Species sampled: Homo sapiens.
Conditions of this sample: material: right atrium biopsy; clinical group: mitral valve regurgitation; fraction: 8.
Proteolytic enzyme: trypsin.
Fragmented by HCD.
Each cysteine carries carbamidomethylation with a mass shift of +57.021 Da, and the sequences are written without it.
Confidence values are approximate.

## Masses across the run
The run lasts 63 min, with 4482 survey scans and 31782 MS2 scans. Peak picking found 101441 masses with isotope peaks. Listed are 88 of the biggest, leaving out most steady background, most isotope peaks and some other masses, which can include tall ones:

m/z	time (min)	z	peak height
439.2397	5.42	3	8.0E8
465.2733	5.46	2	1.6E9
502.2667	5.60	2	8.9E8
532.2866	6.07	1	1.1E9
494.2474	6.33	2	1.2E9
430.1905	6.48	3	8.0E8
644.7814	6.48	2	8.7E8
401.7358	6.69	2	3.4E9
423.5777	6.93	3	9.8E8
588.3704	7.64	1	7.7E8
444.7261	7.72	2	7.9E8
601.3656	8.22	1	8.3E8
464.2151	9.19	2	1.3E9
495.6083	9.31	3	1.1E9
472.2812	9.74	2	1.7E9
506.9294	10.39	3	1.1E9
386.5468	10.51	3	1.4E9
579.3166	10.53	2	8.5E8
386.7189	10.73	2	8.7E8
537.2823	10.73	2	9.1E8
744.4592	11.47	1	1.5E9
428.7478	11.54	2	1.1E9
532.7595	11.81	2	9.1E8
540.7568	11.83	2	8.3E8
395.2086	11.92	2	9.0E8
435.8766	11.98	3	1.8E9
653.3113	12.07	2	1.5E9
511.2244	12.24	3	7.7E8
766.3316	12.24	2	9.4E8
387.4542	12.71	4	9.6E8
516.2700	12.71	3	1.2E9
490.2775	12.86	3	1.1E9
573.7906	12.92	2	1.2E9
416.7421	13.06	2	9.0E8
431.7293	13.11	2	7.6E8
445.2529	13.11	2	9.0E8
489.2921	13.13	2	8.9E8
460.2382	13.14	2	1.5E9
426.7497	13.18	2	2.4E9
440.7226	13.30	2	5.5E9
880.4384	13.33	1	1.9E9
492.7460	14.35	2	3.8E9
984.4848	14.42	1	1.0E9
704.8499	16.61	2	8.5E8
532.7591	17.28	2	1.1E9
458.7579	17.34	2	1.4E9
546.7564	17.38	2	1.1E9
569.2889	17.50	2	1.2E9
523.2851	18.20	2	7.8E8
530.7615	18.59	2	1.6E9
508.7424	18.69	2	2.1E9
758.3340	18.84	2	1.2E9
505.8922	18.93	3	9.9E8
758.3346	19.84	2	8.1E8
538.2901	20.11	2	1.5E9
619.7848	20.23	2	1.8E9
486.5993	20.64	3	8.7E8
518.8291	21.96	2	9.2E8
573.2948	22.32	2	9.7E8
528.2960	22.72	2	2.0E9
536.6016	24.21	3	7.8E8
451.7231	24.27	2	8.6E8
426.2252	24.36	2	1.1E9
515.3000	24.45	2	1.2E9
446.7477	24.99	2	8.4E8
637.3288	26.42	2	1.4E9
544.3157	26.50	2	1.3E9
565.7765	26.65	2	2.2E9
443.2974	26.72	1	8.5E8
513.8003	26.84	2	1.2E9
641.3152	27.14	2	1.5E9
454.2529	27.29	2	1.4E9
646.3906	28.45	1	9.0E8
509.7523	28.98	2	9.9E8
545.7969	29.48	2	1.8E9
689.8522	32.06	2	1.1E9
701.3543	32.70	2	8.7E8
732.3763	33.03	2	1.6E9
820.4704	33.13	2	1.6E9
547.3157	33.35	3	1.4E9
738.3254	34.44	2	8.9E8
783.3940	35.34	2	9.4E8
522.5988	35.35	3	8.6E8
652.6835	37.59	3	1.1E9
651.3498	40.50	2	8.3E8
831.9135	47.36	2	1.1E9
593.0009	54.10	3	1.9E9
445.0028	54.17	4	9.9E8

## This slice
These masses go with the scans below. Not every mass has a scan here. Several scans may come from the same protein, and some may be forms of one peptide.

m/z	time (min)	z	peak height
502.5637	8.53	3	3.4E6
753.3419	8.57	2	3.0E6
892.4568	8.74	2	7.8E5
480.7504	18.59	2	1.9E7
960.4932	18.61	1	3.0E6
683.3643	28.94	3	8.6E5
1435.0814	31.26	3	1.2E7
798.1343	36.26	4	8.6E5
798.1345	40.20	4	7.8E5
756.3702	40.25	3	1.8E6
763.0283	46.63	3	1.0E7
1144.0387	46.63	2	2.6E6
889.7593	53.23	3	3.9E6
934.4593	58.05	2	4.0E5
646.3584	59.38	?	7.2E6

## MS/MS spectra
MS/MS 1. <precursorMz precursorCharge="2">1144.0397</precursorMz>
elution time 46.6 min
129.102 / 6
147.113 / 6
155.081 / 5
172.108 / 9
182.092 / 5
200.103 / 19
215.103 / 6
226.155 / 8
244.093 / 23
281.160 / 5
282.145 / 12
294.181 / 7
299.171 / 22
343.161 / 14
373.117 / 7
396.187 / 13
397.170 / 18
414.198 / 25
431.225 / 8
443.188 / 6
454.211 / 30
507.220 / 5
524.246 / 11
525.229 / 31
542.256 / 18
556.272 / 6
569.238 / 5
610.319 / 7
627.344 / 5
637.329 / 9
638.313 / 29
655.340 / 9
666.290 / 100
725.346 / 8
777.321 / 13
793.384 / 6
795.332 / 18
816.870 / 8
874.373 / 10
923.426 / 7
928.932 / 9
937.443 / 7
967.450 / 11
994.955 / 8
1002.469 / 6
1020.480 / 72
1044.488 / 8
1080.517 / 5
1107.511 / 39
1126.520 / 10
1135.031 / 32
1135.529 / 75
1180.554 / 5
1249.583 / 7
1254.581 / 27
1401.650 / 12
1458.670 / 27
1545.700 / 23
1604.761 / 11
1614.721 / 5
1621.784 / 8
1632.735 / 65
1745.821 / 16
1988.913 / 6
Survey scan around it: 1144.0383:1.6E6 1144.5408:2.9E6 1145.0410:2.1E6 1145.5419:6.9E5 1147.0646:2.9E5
Hits:
  QAVDQISSGFFSPKEPDCFK (99%)
Explained peaks: 129.102 (y1-H2O), 147.113 (y1), 172.108 (a2), 182.092 (b2-H2O), 200.103 (b2), 215.103 (int(VD)), 226.155 (int(PK)), 244.093 (int(DQ)), 281.160 (b3-H2O), 282.145 (b3-NH3), 294.181 (y2), 299.171 (b3), 343.161 (int(VDQ)), 373.117 (int(PDC)), 396.187 (b4-H2O), 397.170 (b4-NH3), 414.198 (b4), 454.211 (y3), 524.246 (b5-H2O), 525.229 (b5-NH3), 542.256 (b5), 569.238 (y4), 627.344 (a6), 637.329 (b6-H2O), 638.313 (b6-NH3), 655.340 (b6), 666.290 (y5), 725.346 (b7-NH3), 777.321 (y6-H2O), 795.332 (y6), 816.870 (y14++), 923.426 (y7), 928.932 (y16-NH3++), 937.443 (y16++), 994.955 (y17++), 1002.469 (y8-H2O), 1020.480 (y8), 1044.488 (y18++), 1107.511 (y9), 1135.031 (precursor-H2O++), 1135.529 (precursor-NH3++), 1180.554 (b11), 1249.583 (b12-H2O), 1254.581 (y10), 1401.650 (y11), 1458.670 (y12), 1545.700 (y13), 1604.761 (b15-NH3), 1614.721 (y14-H2O), 1621.784 (b15), 1632.735 (y14), 1745.821 (y15), 1988.913 (y17)

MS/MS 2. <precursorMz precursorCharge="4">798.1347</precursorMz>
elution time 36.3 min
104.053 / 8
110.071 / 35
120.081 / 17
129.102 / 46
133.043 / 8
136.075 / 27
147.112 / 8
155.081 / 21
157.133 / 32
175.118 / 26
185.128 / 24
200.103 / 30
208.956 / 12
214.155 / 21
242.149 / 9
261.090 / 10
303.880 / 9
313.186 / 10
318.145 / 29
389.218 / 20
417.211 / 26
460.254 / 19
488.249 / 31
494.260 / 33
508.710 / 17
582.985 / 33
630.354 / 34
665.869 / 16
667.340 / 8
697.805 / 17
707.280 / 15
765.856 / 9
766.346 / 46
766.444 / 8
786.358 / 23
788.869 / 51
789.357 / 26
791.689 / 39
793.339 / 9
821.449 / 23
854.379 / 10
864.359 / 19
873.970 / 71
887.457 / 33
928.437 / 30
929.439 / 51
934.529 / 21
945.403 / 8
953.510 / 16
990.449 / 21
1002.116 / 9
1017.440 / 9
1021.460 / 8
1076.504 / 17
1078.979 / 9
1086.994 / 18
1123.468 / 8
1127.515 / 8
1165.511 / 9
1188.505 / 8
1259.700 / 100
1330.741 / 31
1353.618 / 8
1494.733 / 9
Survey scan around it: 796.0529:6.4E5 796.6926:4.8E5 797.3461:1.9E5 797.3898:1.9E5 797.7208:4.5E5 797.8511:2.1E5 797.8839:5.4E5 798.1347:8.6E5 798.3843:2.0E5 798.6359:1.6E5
Hits:
  MEGKGDVM[+15.9949]STACGTPGYVAPEVLAQKPYSK at M+2 (90%)
Explained peaks: 104.053 (M immonium), 129.102 (y1-H2O), 133.043 (C(cam) immonium), 136.075 (Y immonium), 147.112 (y1), 261.090 (b2), 313.186 (int(LAQ)), 318.145 (int(PGY)), 389.218 (int(KPY)), 417.211 (int(PGYV)), 488.249 (int(PGYVA)), 494.260 (y4), 582.985 (y16+++), 630.354 (y11++), 665.869 (y12++), 821.449 (y7), 864.359 (b8), 873.970 (y16++), 934.529 (y8), 1123.468 (b11), 1259.700 (y11), 1330.741 (y12)

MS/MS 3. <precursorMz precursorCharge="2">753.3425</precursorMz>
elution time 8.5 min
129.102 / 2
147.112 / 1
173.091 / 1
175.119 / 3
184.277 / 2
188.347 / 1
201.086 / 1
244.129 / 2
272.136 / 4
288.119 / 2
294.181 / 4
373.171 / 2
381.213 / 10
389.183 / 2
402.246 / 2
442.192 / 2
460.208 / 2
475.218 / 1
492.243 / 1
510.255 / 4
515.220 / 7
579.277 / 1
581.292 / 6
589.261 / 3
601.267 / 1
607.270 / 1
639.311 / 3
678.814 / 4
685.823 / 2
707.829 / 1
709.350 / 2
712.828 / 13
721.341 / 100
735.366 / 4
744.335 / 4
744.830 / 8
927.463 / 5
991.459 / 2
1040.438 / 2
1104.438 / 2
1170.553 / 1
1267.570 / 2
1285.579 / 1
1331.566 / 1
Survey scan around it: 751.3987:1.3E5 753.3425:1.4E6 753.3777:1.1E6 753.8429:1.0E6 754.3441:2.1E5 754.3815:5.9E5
Hits:
  RDQDNM[+15.9949]QAELNR (90%)
Explained peaks: 175.119 (y1), 272.136 (b2), 402.246 (y3), 515.220 (b4), 721.341 (precursor-CH4SO++), 744.335 (precursor-H2O++), 744.830 (precursor-NH3++), 927.463 (y8-CH4SO), 991.459 (y8), 1040.438 (b9-CH4SO), 1104.438 (b9), 1170.553 (y10-CH4SO), 1267.570 (b11-CH4SO), 1285.579 (y11-CH4SO), 1331.566 (b11)

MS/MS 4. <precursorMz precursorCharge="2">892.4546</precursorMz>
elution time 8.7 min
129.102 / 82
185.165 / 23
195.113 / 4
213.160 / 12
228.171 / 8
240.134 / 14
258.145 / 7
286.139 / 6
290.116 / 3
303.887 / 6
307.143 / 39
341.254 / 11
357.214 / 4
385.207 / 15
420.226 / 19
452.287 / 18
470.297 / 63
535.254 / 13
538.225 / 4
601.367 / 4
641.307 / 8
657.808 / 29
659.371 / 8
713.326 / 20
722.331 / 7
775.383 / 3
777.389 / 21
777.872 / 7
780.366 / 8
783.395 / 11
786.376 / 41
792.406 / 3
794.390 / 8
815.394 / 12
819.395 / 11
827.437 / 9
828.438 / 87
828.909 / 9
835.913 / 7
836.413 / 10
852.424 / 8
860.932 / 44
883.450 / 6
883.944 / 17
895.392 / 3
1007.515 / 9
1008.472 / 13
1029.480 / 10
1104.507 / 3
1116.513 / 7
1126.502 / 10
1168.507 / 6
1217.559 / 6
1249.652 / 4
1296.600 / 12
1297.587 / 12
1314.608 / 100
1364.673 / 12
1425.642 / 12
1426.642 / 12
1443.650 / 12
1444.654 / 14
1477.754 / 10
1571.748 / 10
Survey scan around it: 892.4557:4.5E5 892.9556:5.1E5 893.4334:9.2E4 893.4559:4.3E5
Hits:
  IVKEPTSHDNKDICK (99%)
Explained peaks: 129.102 (y1-H2O), 185.165 (a2), 213.160 (b2), 228.171 (int(VK)), 240.134 (int(KE-H2O)), 258.145 (int(KE)), 286.139 (int(PTS)), 290.116 (y2-NH3), 307.143 (y2), 341.254 (b3), 357.214 (int(VKE)), 420.226 (y3), 452.287 (b4-H2O), 470.297 (b4), 535.254 (y4), 538.225 (int(PTSHD)), 657.808 (y11++), 713.326 (y12-H2O++), 722.331 (y12++), 777.389 (y6), 777.872 (y13-NH3++), 786.376 (y13++), 819.395 (b14++), 835.913 (y14++), 836.413 (y14++ M+1), 883.450 (precursor-H2O++), 883.944 (precursor-NH3++), 1007.515 (b9), 1029.480 (y8), 1116.513 (y9), 1217.559 (y10), 1249.652 (b11), 1296.600 (y11-H2O), 1297.587 (y11-NH3), 1314.608 (y11), 1364.673 (b12), 1425.642 (y12-H2O), 1426.642 (y12-H2O M+1), 1443.650 (y12), 1444.654 (y12 M+1), 1477.754 (b13), 1571.748 (y13)

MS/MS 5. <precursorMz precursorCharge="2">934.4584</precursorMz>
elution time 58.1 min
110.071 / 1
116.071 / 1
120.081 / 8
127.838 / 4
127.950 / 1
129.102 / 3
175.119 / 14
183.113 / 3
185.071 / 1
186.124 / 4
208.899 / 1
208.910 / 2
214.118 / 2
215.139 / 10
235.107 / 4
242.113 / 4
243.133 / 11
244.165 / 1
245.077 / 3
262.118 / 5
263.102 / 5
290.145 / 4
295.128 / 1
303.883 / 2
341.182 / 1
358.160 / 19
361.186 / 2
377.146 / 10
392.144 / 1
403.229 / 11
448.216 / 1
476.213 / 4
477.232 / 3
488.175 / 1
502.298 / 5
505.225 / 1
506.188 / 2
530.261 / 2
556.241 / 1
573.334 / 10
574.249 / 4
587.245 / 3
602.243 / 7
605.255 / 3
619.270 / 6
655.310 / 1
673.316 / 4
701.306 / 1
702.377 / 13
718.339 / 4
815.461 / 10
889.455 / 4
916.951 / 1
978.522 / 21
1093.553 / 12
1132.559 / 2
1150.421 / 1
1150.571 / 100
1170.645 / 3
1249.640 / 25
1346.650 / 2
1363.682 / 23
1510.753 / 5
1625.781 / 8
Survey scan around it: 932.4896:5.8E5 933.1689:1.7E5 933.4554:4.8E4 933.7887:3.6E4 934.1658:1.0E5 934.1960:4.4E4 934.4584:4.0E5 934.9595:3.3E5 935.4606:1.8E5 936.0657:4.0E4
Hits:
  LQ[+0.9840]DFNVGDYIEAVLDR (98%)
Explained peaks: 120.081 (F immonium), 175.119 (y1), 186.124 (int(NV-CO)), 214.118 (int(NV)), 215.139 (a2), 235.107 (int(DF-CO)), 243.133 (b2), 245.077 (int(Q[+0.9840]D)), 262.118 (int(FN)), 263.102 (int(DF)), 290.145 (y2), 358.160 (b3), 361.186 (int(FNV)), 377.146 (int(DFN)), 392.144 (int(Q[+0.9840]DF)), 403.229 (y3), 476.213 (int(DFNV)), 477.232 (a4), 502.298 (y4), 505.225 (b4), 506.188 (int(Q[+0.9840]DFN)), 573.334 (y5), 602.243 (b5-NH3), 619.270 (b5), 701.306 (b6-NH3), 702.377 (y6), 718.339 (b6), 815.461 (y7), 978.522 (y8), 1093.553 (y9), 1132.559 (y10-H2O), 1150.571 (y10), 1249.640 (y11), 1346.650 (y12-NH3), 1363.682 (y12), 1510.753 (y13), 1625.781 (y14)

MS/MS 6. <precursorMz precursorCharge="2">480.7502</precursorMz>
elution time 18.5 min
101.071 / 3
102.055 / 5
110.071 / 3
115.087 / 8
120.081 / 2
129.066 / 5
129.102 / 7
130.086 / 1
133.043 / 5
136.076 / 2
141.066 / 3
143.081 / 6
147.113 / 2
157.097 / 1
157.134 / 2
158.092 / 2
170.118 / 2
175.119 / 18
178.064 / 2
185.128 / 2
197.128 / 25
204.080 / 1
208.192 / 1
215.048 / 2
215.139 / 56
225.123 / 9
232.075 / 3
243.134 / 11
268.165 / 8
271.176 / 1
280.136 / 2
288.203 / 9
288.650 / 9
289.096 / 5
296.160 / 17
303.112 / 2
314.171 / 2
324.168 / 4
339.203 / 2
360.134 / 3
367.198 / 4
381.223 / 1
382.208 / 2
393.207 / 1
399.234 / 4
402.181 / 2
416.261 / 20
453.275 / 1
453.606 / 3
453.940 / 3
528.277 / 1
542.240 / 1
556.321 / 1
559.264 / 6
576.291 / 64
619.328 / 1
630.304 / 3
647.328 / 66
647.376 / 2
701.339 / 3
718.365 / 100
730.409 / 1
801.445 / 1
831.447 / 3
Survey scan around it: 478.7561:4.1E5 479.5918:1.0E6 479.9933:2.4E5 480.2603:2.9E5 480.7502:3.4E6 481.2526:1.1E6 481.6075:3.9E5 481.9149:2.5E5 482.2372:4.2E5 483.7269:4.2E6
Hits:
  ELAACQLR (99%)
Explained peaks: 101.071 (Q immonium), 102.055 (a1), 115.087 (int(AA-CO)), 133.043 (C(cam) immonium), 143.081 (int(AA)), 157.134 (int(LA-CO)), 158.092 (y1-NH3), 175.119 (y1), 185.128 (int(LA)), 204.080 (int(AC-CO)), 215.139 (a2), 225.123 (b2-H2O), 232.075 (int(AC)), 243.134 (b2), 271.176 (y2-NH3), 280.136 (y4-NH3++), 288.203 (y2), 288.650 (y4++), 289.096 (int(CQ)), 296.160 (b3-H2O), 303.112 (int(AAC)), 314.171 (b3), 324.168 (y5++), 360.134 (int(ACQ)), 367.198 (b4-H2O), 399.234 (y3-NH3), 402.181 (int(CQL)), 416.261 (y3), 559.264 (y4-NH3), 576.291 (y4), 630.304 (y5-NH3), 647.328 (y5), 701.339 (y6-NH3), 718.365 (y6), 831.447 (y7)

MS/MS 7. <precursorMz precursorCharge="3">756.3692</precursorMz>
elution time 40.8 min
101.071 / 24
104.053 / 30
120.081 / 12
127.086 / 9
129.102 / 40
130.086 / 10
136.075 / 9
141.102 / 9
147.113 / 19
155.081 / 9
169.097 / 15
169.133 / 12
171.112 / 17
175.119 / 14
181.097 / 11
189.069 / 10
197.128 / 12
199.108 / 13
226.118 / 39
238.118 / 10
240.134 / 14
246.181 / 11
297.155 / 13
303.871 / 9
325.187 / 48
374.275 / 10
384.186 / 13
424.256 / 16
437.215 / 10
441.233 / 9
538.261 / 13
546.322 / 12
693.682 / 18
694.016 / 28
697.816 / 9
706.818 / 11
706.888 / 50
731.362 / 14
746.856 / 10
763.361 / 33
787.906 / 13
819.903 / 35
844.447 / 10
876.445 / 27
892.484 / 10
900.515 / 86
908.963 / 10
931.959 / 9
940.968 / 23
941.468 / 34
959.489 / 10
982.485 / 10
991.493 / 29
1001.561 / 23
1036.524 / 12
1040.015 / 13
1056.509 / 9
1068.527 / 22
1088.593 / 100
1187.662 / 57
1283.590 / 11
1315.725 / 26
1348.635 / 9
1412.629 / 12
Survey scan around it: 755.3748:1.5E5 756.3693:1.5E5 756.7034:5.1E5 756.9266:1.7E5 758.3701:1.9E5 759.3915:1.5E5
Hits:
  MGPTELLIEM[+15.9949]EDW[+31.9898]KGDKVK (85%)
Explained peaks: 104.053 (M immonium), 129.102 (y1-H2O), 130.086 (y1-NH3), 147.113 (y1), 189.069 (b2), 246.181 (y2), 374.275 (y3), 441.233 (int(PTEL)), 546.322 (y5), 693.682 (y17+++), 694.016 (y17+++ M+1), 697.816 (y11-H2O++), 706.818 (y11++), 731.362 (y12-CH4SO++), 763.361 (y12++), 787.906 (y13-CH4SO++), 819.903 (y13++), 844.447 (y14-CH4SO++), 876.445 (y14++), 892.484 (y7), 908.963 (y15-CH4SO++), 931.959 (y15-H2O++), 940.968 (y15++), 941.468 (y15++ M+1), 959.489 (y16-CH4SO++), 982.485 (y16-H2O++), 991.493 (y16++), 1036.524 (y18-CH4SO++), 1040.015 (y17++), 1068.527 (y18++), 1283.590 (y10), 1348.635 (y11-CH4SO), 1412.629 (y11)

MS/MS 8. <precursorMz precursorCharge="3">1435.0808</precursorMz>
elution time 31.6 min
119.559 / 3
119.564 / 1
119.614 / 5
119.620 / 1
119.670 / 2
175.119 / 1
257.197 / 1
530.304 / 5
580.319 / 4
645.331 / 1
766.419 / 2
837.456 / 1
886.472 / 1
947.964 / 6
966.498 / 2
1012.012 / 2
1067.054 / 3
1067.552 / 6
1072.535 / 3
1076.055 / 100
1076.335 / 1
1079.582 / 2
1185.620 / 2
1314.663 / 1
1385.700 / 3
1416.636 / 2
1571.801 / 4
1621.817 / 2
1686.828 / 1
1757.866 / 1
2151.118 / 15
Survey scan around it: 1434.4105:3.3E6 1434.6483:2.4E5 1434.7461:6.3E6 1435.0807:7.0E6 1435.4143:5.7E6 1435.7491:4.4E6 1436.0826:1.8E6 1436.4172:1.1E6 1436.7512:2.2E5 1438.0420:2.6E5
Hits: unidentified

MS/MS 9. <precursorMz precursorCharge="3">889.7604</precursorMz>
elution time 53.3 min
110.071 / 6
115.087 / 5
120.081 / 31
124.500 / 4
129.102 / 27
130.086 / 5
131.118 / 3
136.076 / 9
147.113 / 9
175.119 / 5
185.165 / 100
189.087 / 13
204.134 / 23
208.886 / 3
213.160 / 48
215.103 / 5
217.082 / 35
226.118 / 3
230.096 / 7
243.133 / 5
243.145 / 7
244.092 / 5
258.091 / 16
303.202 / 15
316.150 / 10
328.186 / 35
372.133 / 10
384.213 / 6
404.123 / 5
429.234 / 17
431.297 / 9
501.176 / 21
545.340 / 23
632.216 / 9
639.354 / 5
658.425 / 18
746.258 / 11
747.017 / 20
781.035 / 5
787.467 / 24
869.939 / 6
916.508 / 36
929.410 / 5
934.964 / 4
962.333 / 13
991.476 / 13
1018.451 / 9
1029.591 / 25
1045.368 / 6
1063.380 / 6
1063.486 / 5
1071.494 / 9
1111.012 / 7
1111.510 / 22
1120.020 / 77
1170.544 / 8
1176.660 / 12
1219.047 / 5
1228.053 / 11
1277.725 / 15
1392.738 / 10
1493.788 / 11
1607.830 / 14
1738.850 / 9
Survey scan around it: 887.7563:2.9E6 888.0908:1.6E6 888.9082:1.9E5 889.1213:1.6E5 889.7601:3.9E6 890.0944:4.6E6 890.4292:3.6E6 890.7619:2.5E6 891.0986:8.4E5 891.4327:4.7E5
Hits:
  IVDTPCNEMNTDTFLEEINKVGK (99%)
Explained peaks: 120.081 (F immonium), 129.102 (y1-H2O), 130.086 (y1-NH3), 147.113 (y1), 185.165 (a2), 189.087 (int(DT-CO)), 204.134 (y2), 213.160 (b2), 215.103 (int(VD)), 217.082 (int(DT)), 230.096 (int(PC-CO)), 243.133 (int(LE)), 243.145 (int(NK)), 244.092 (int(NE)), 258.091 (int(PC)), 303.202 (y3), 316.150 (int(VDT)), 328.186 (b3), 372.133 (int(PCN)), 404.123 (int(CNE)), 429.234 (b4), 431.297 (y4), 501.176 (int(PCNE)), 545.340 (y5), 632.216 (int(PCNEM)), 639.354 (y11++), 658.425 (y6), 746.258 (int(PCNEMN)), 787.467 (y7), 869.939 (y15++), 916.508 (y8), 929.410 (b8), 991.476 (y17++), 1029.591 (y9), 1071.494 (y18++), 1111.012 (y19-H2O++), 1111.510 (y19-NH3++), 1120.020 (y19++), 1170.544 (y20++), 1176.660 (y10), 1219.047 (y21-H2O++), 1228.053 (y21++), 1392.738 (y12), 1493.788 (y13), 1607.830 (y14), 1738.850 (y15)

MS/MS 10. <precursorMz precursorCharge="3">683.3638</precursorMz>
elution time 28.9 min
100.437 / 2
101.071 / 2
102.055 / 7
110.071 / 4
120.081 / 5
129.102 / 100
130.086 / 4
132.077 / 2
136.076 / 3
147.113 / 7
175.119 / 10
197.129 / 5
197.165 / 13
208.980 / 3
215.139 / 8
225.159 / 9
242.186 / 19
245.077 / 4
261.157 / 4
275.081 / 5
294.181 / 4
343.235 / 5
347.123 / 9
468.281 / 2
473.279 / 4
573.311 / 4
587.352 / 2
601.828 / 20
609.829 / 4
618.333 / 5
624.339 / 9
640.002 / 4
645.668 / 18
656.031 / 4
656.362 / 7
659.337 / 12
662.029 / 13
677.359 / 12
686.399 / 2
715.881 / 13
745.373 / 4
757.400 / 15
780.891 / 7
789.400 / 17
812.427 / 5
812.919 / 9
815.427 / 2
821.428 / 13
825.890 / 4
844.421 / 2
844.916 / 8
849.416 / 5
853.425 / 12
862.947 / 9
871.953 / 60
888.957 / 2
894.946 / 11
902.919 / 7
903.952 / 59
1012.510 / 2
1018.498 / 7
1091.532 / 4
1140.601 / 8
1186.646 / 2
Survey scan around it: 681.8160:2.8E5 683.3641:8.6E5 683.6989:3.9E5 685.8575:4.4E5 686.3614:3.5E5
Hits:
  LKTQM[+15.9949]LDQEELLASTRR (99%)
Explained peaks: 101.071 (Q immonium), 102.055 (E immonium), 175.119 (y1), 225.159 (b2-NH3), 242.186 (b2), 343.235 (b3), 473.279 (y8++), 573.311 (y5-NH3), 601.828 (y10++), 618.333 (b5), 645.668 (y16+++), 659.337 (y11++), 662.029 (precursor-CH4SO+++), 677.359 (precursor-H2O+++), 686.399 (y6-NH3), 715.881 (y12++), 757.400 (y13-CH4SO++), 780.891 (y13-NH3++), 789.400 (y13++), 821.428 (y14-CH4SO++), 844.421 (y14-H2O++), 844.916 (y14-NH3++), 853.425 (y14++), 871.953 (y15-CH4SO++), 894.946 (y15-H2O++), 903.952 (y15++)

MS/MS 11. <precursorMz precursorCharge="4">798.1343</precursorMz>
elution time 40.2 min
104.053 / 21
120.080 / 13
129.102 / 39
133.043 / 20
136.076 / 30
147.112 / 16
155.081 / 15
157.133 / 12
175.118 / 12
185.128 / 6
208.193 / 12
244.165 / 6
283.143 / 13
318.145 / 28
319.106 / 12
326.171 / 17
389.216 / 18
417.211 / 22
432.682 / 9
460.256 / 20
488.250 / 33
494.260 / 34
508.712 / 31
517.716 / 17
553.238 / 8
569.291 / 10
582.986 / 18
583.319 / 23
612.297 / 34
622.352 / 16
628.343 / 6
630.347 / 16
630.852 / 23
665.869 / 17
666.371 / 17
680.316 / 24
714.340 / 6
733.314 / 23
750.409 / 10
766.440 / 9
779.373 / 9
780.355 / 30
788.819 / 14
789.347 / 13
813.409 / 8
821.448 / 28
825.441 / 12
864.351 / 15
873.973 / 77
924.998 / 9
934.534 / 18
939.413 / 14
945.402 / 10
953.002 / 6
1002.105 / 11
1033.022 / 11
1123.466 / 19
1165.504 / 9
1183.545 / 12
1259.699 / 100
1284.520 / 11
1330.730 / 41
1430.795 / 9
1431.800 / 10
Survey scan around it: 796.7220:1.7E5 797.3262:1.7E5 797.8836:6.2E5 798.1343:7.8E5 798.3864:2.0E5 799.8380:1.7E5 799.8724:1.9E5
Hits:
  M[+15.9949]EGKGDVMSTACGTPGYVAPEVLAQKPYSK at M+2 (85%)
Explained peaks: 104.053 (M immonium), 129.102 (y1-H2O), 133.043 (C(cam) immonium), 136.076 (Y immonium), 147.112 (y1), 155.081 (int(PG)), 157.133 (int(LA-CO)), 185.128 (int(LA)), 318.145 (int(VMS)), 319.106 (int(CGT)), 326.171 (int(PEV)), 389.216 (int(KPY)), 417.211 (int(PGYV)), 432.682 (b8++), 488.250 (int(PGYVA)), 494.260 (y4), 517.716 (b10-H2O++), 553.238 (b11-H2O++), 582.986 (y16+++), 583.319 (y16+++ M+1), 622.352 (y5), 630.347 (y11++), 630.852 (y11++ M+1), 665.869 (y12++), 666.371 (y12++ M+1), 733.314 (b7), 750.409 (y6), 821.448 (y7), 825.441 (y15++), 864.351 (b8), 873.973 (y16++), 934.534 (y8), 953.002 (y18++), 1033.022 (y19++), 1123.466 (b11), 1259.699 (y11), 1330.730 (y12)

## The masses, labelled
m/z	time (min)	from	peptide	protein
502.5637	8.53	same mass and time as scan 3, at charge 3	RDQDNM[+15.9949]QAELNR	KIF5B
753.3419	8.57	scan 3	RDQDNM[+15.9949]QAELNR	KIF5B
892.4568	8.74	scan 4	IVKEPTSHDNKDICK	RANBP2
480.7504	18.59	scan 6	ELAACQLR	KIF5B
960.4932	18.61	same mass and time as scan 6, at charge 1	ELAACQLR	KIF5B
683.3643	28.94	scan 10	LKTQM[+15.9949]LDQEELLASTRR	KIF5B
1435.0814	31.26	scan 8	unlabelled	-
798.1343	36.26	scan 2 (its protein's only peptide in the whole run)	MEGKGDVM[+15.9949]STACGTPGYVAPEVLAQKPYSK at M+2	CAMK1D (rests on one peptide)
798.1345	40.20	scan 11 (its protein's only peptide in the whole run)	M[+15.9949]EGKGDVMSTACGTPGYVAPEVLAQKPYSK at M+2	CAMK1D (rests on one peptide)
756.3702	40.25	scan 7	MGPTELLIEM[+15.9949]EDW[+31.9898]KGDKVK	FGB
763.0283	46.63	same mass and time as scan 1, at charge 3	QAVDQISSGFFSPKEPDCFK	PYGB
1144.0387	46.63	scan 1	QAVDQISSGFFSPKEPDCFK	PYGB
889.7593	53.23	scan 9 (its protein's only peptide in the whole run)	IVDTPCNEMNTDTFLEEINKVGK	NPEPL1 (rests on one peptide)
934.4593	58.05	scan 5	LQ[+0.9840]DFNVGDYIEAVLDR	PYGB
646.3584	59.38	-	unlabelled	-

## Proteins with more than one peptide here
- Scans 1 and 5: 2 peptides of Glycogen phosphorylase, brain form (PYGB, P11216). These scans cover residues 255-270 and 741-760 of its 843 residues.
- Scans 3, 6 and 10: 3 peptides of Kinesin-1 heavy chain (KIF5B, P33176). These scans cover residues 449-476 and 628-635 of its 963 residues.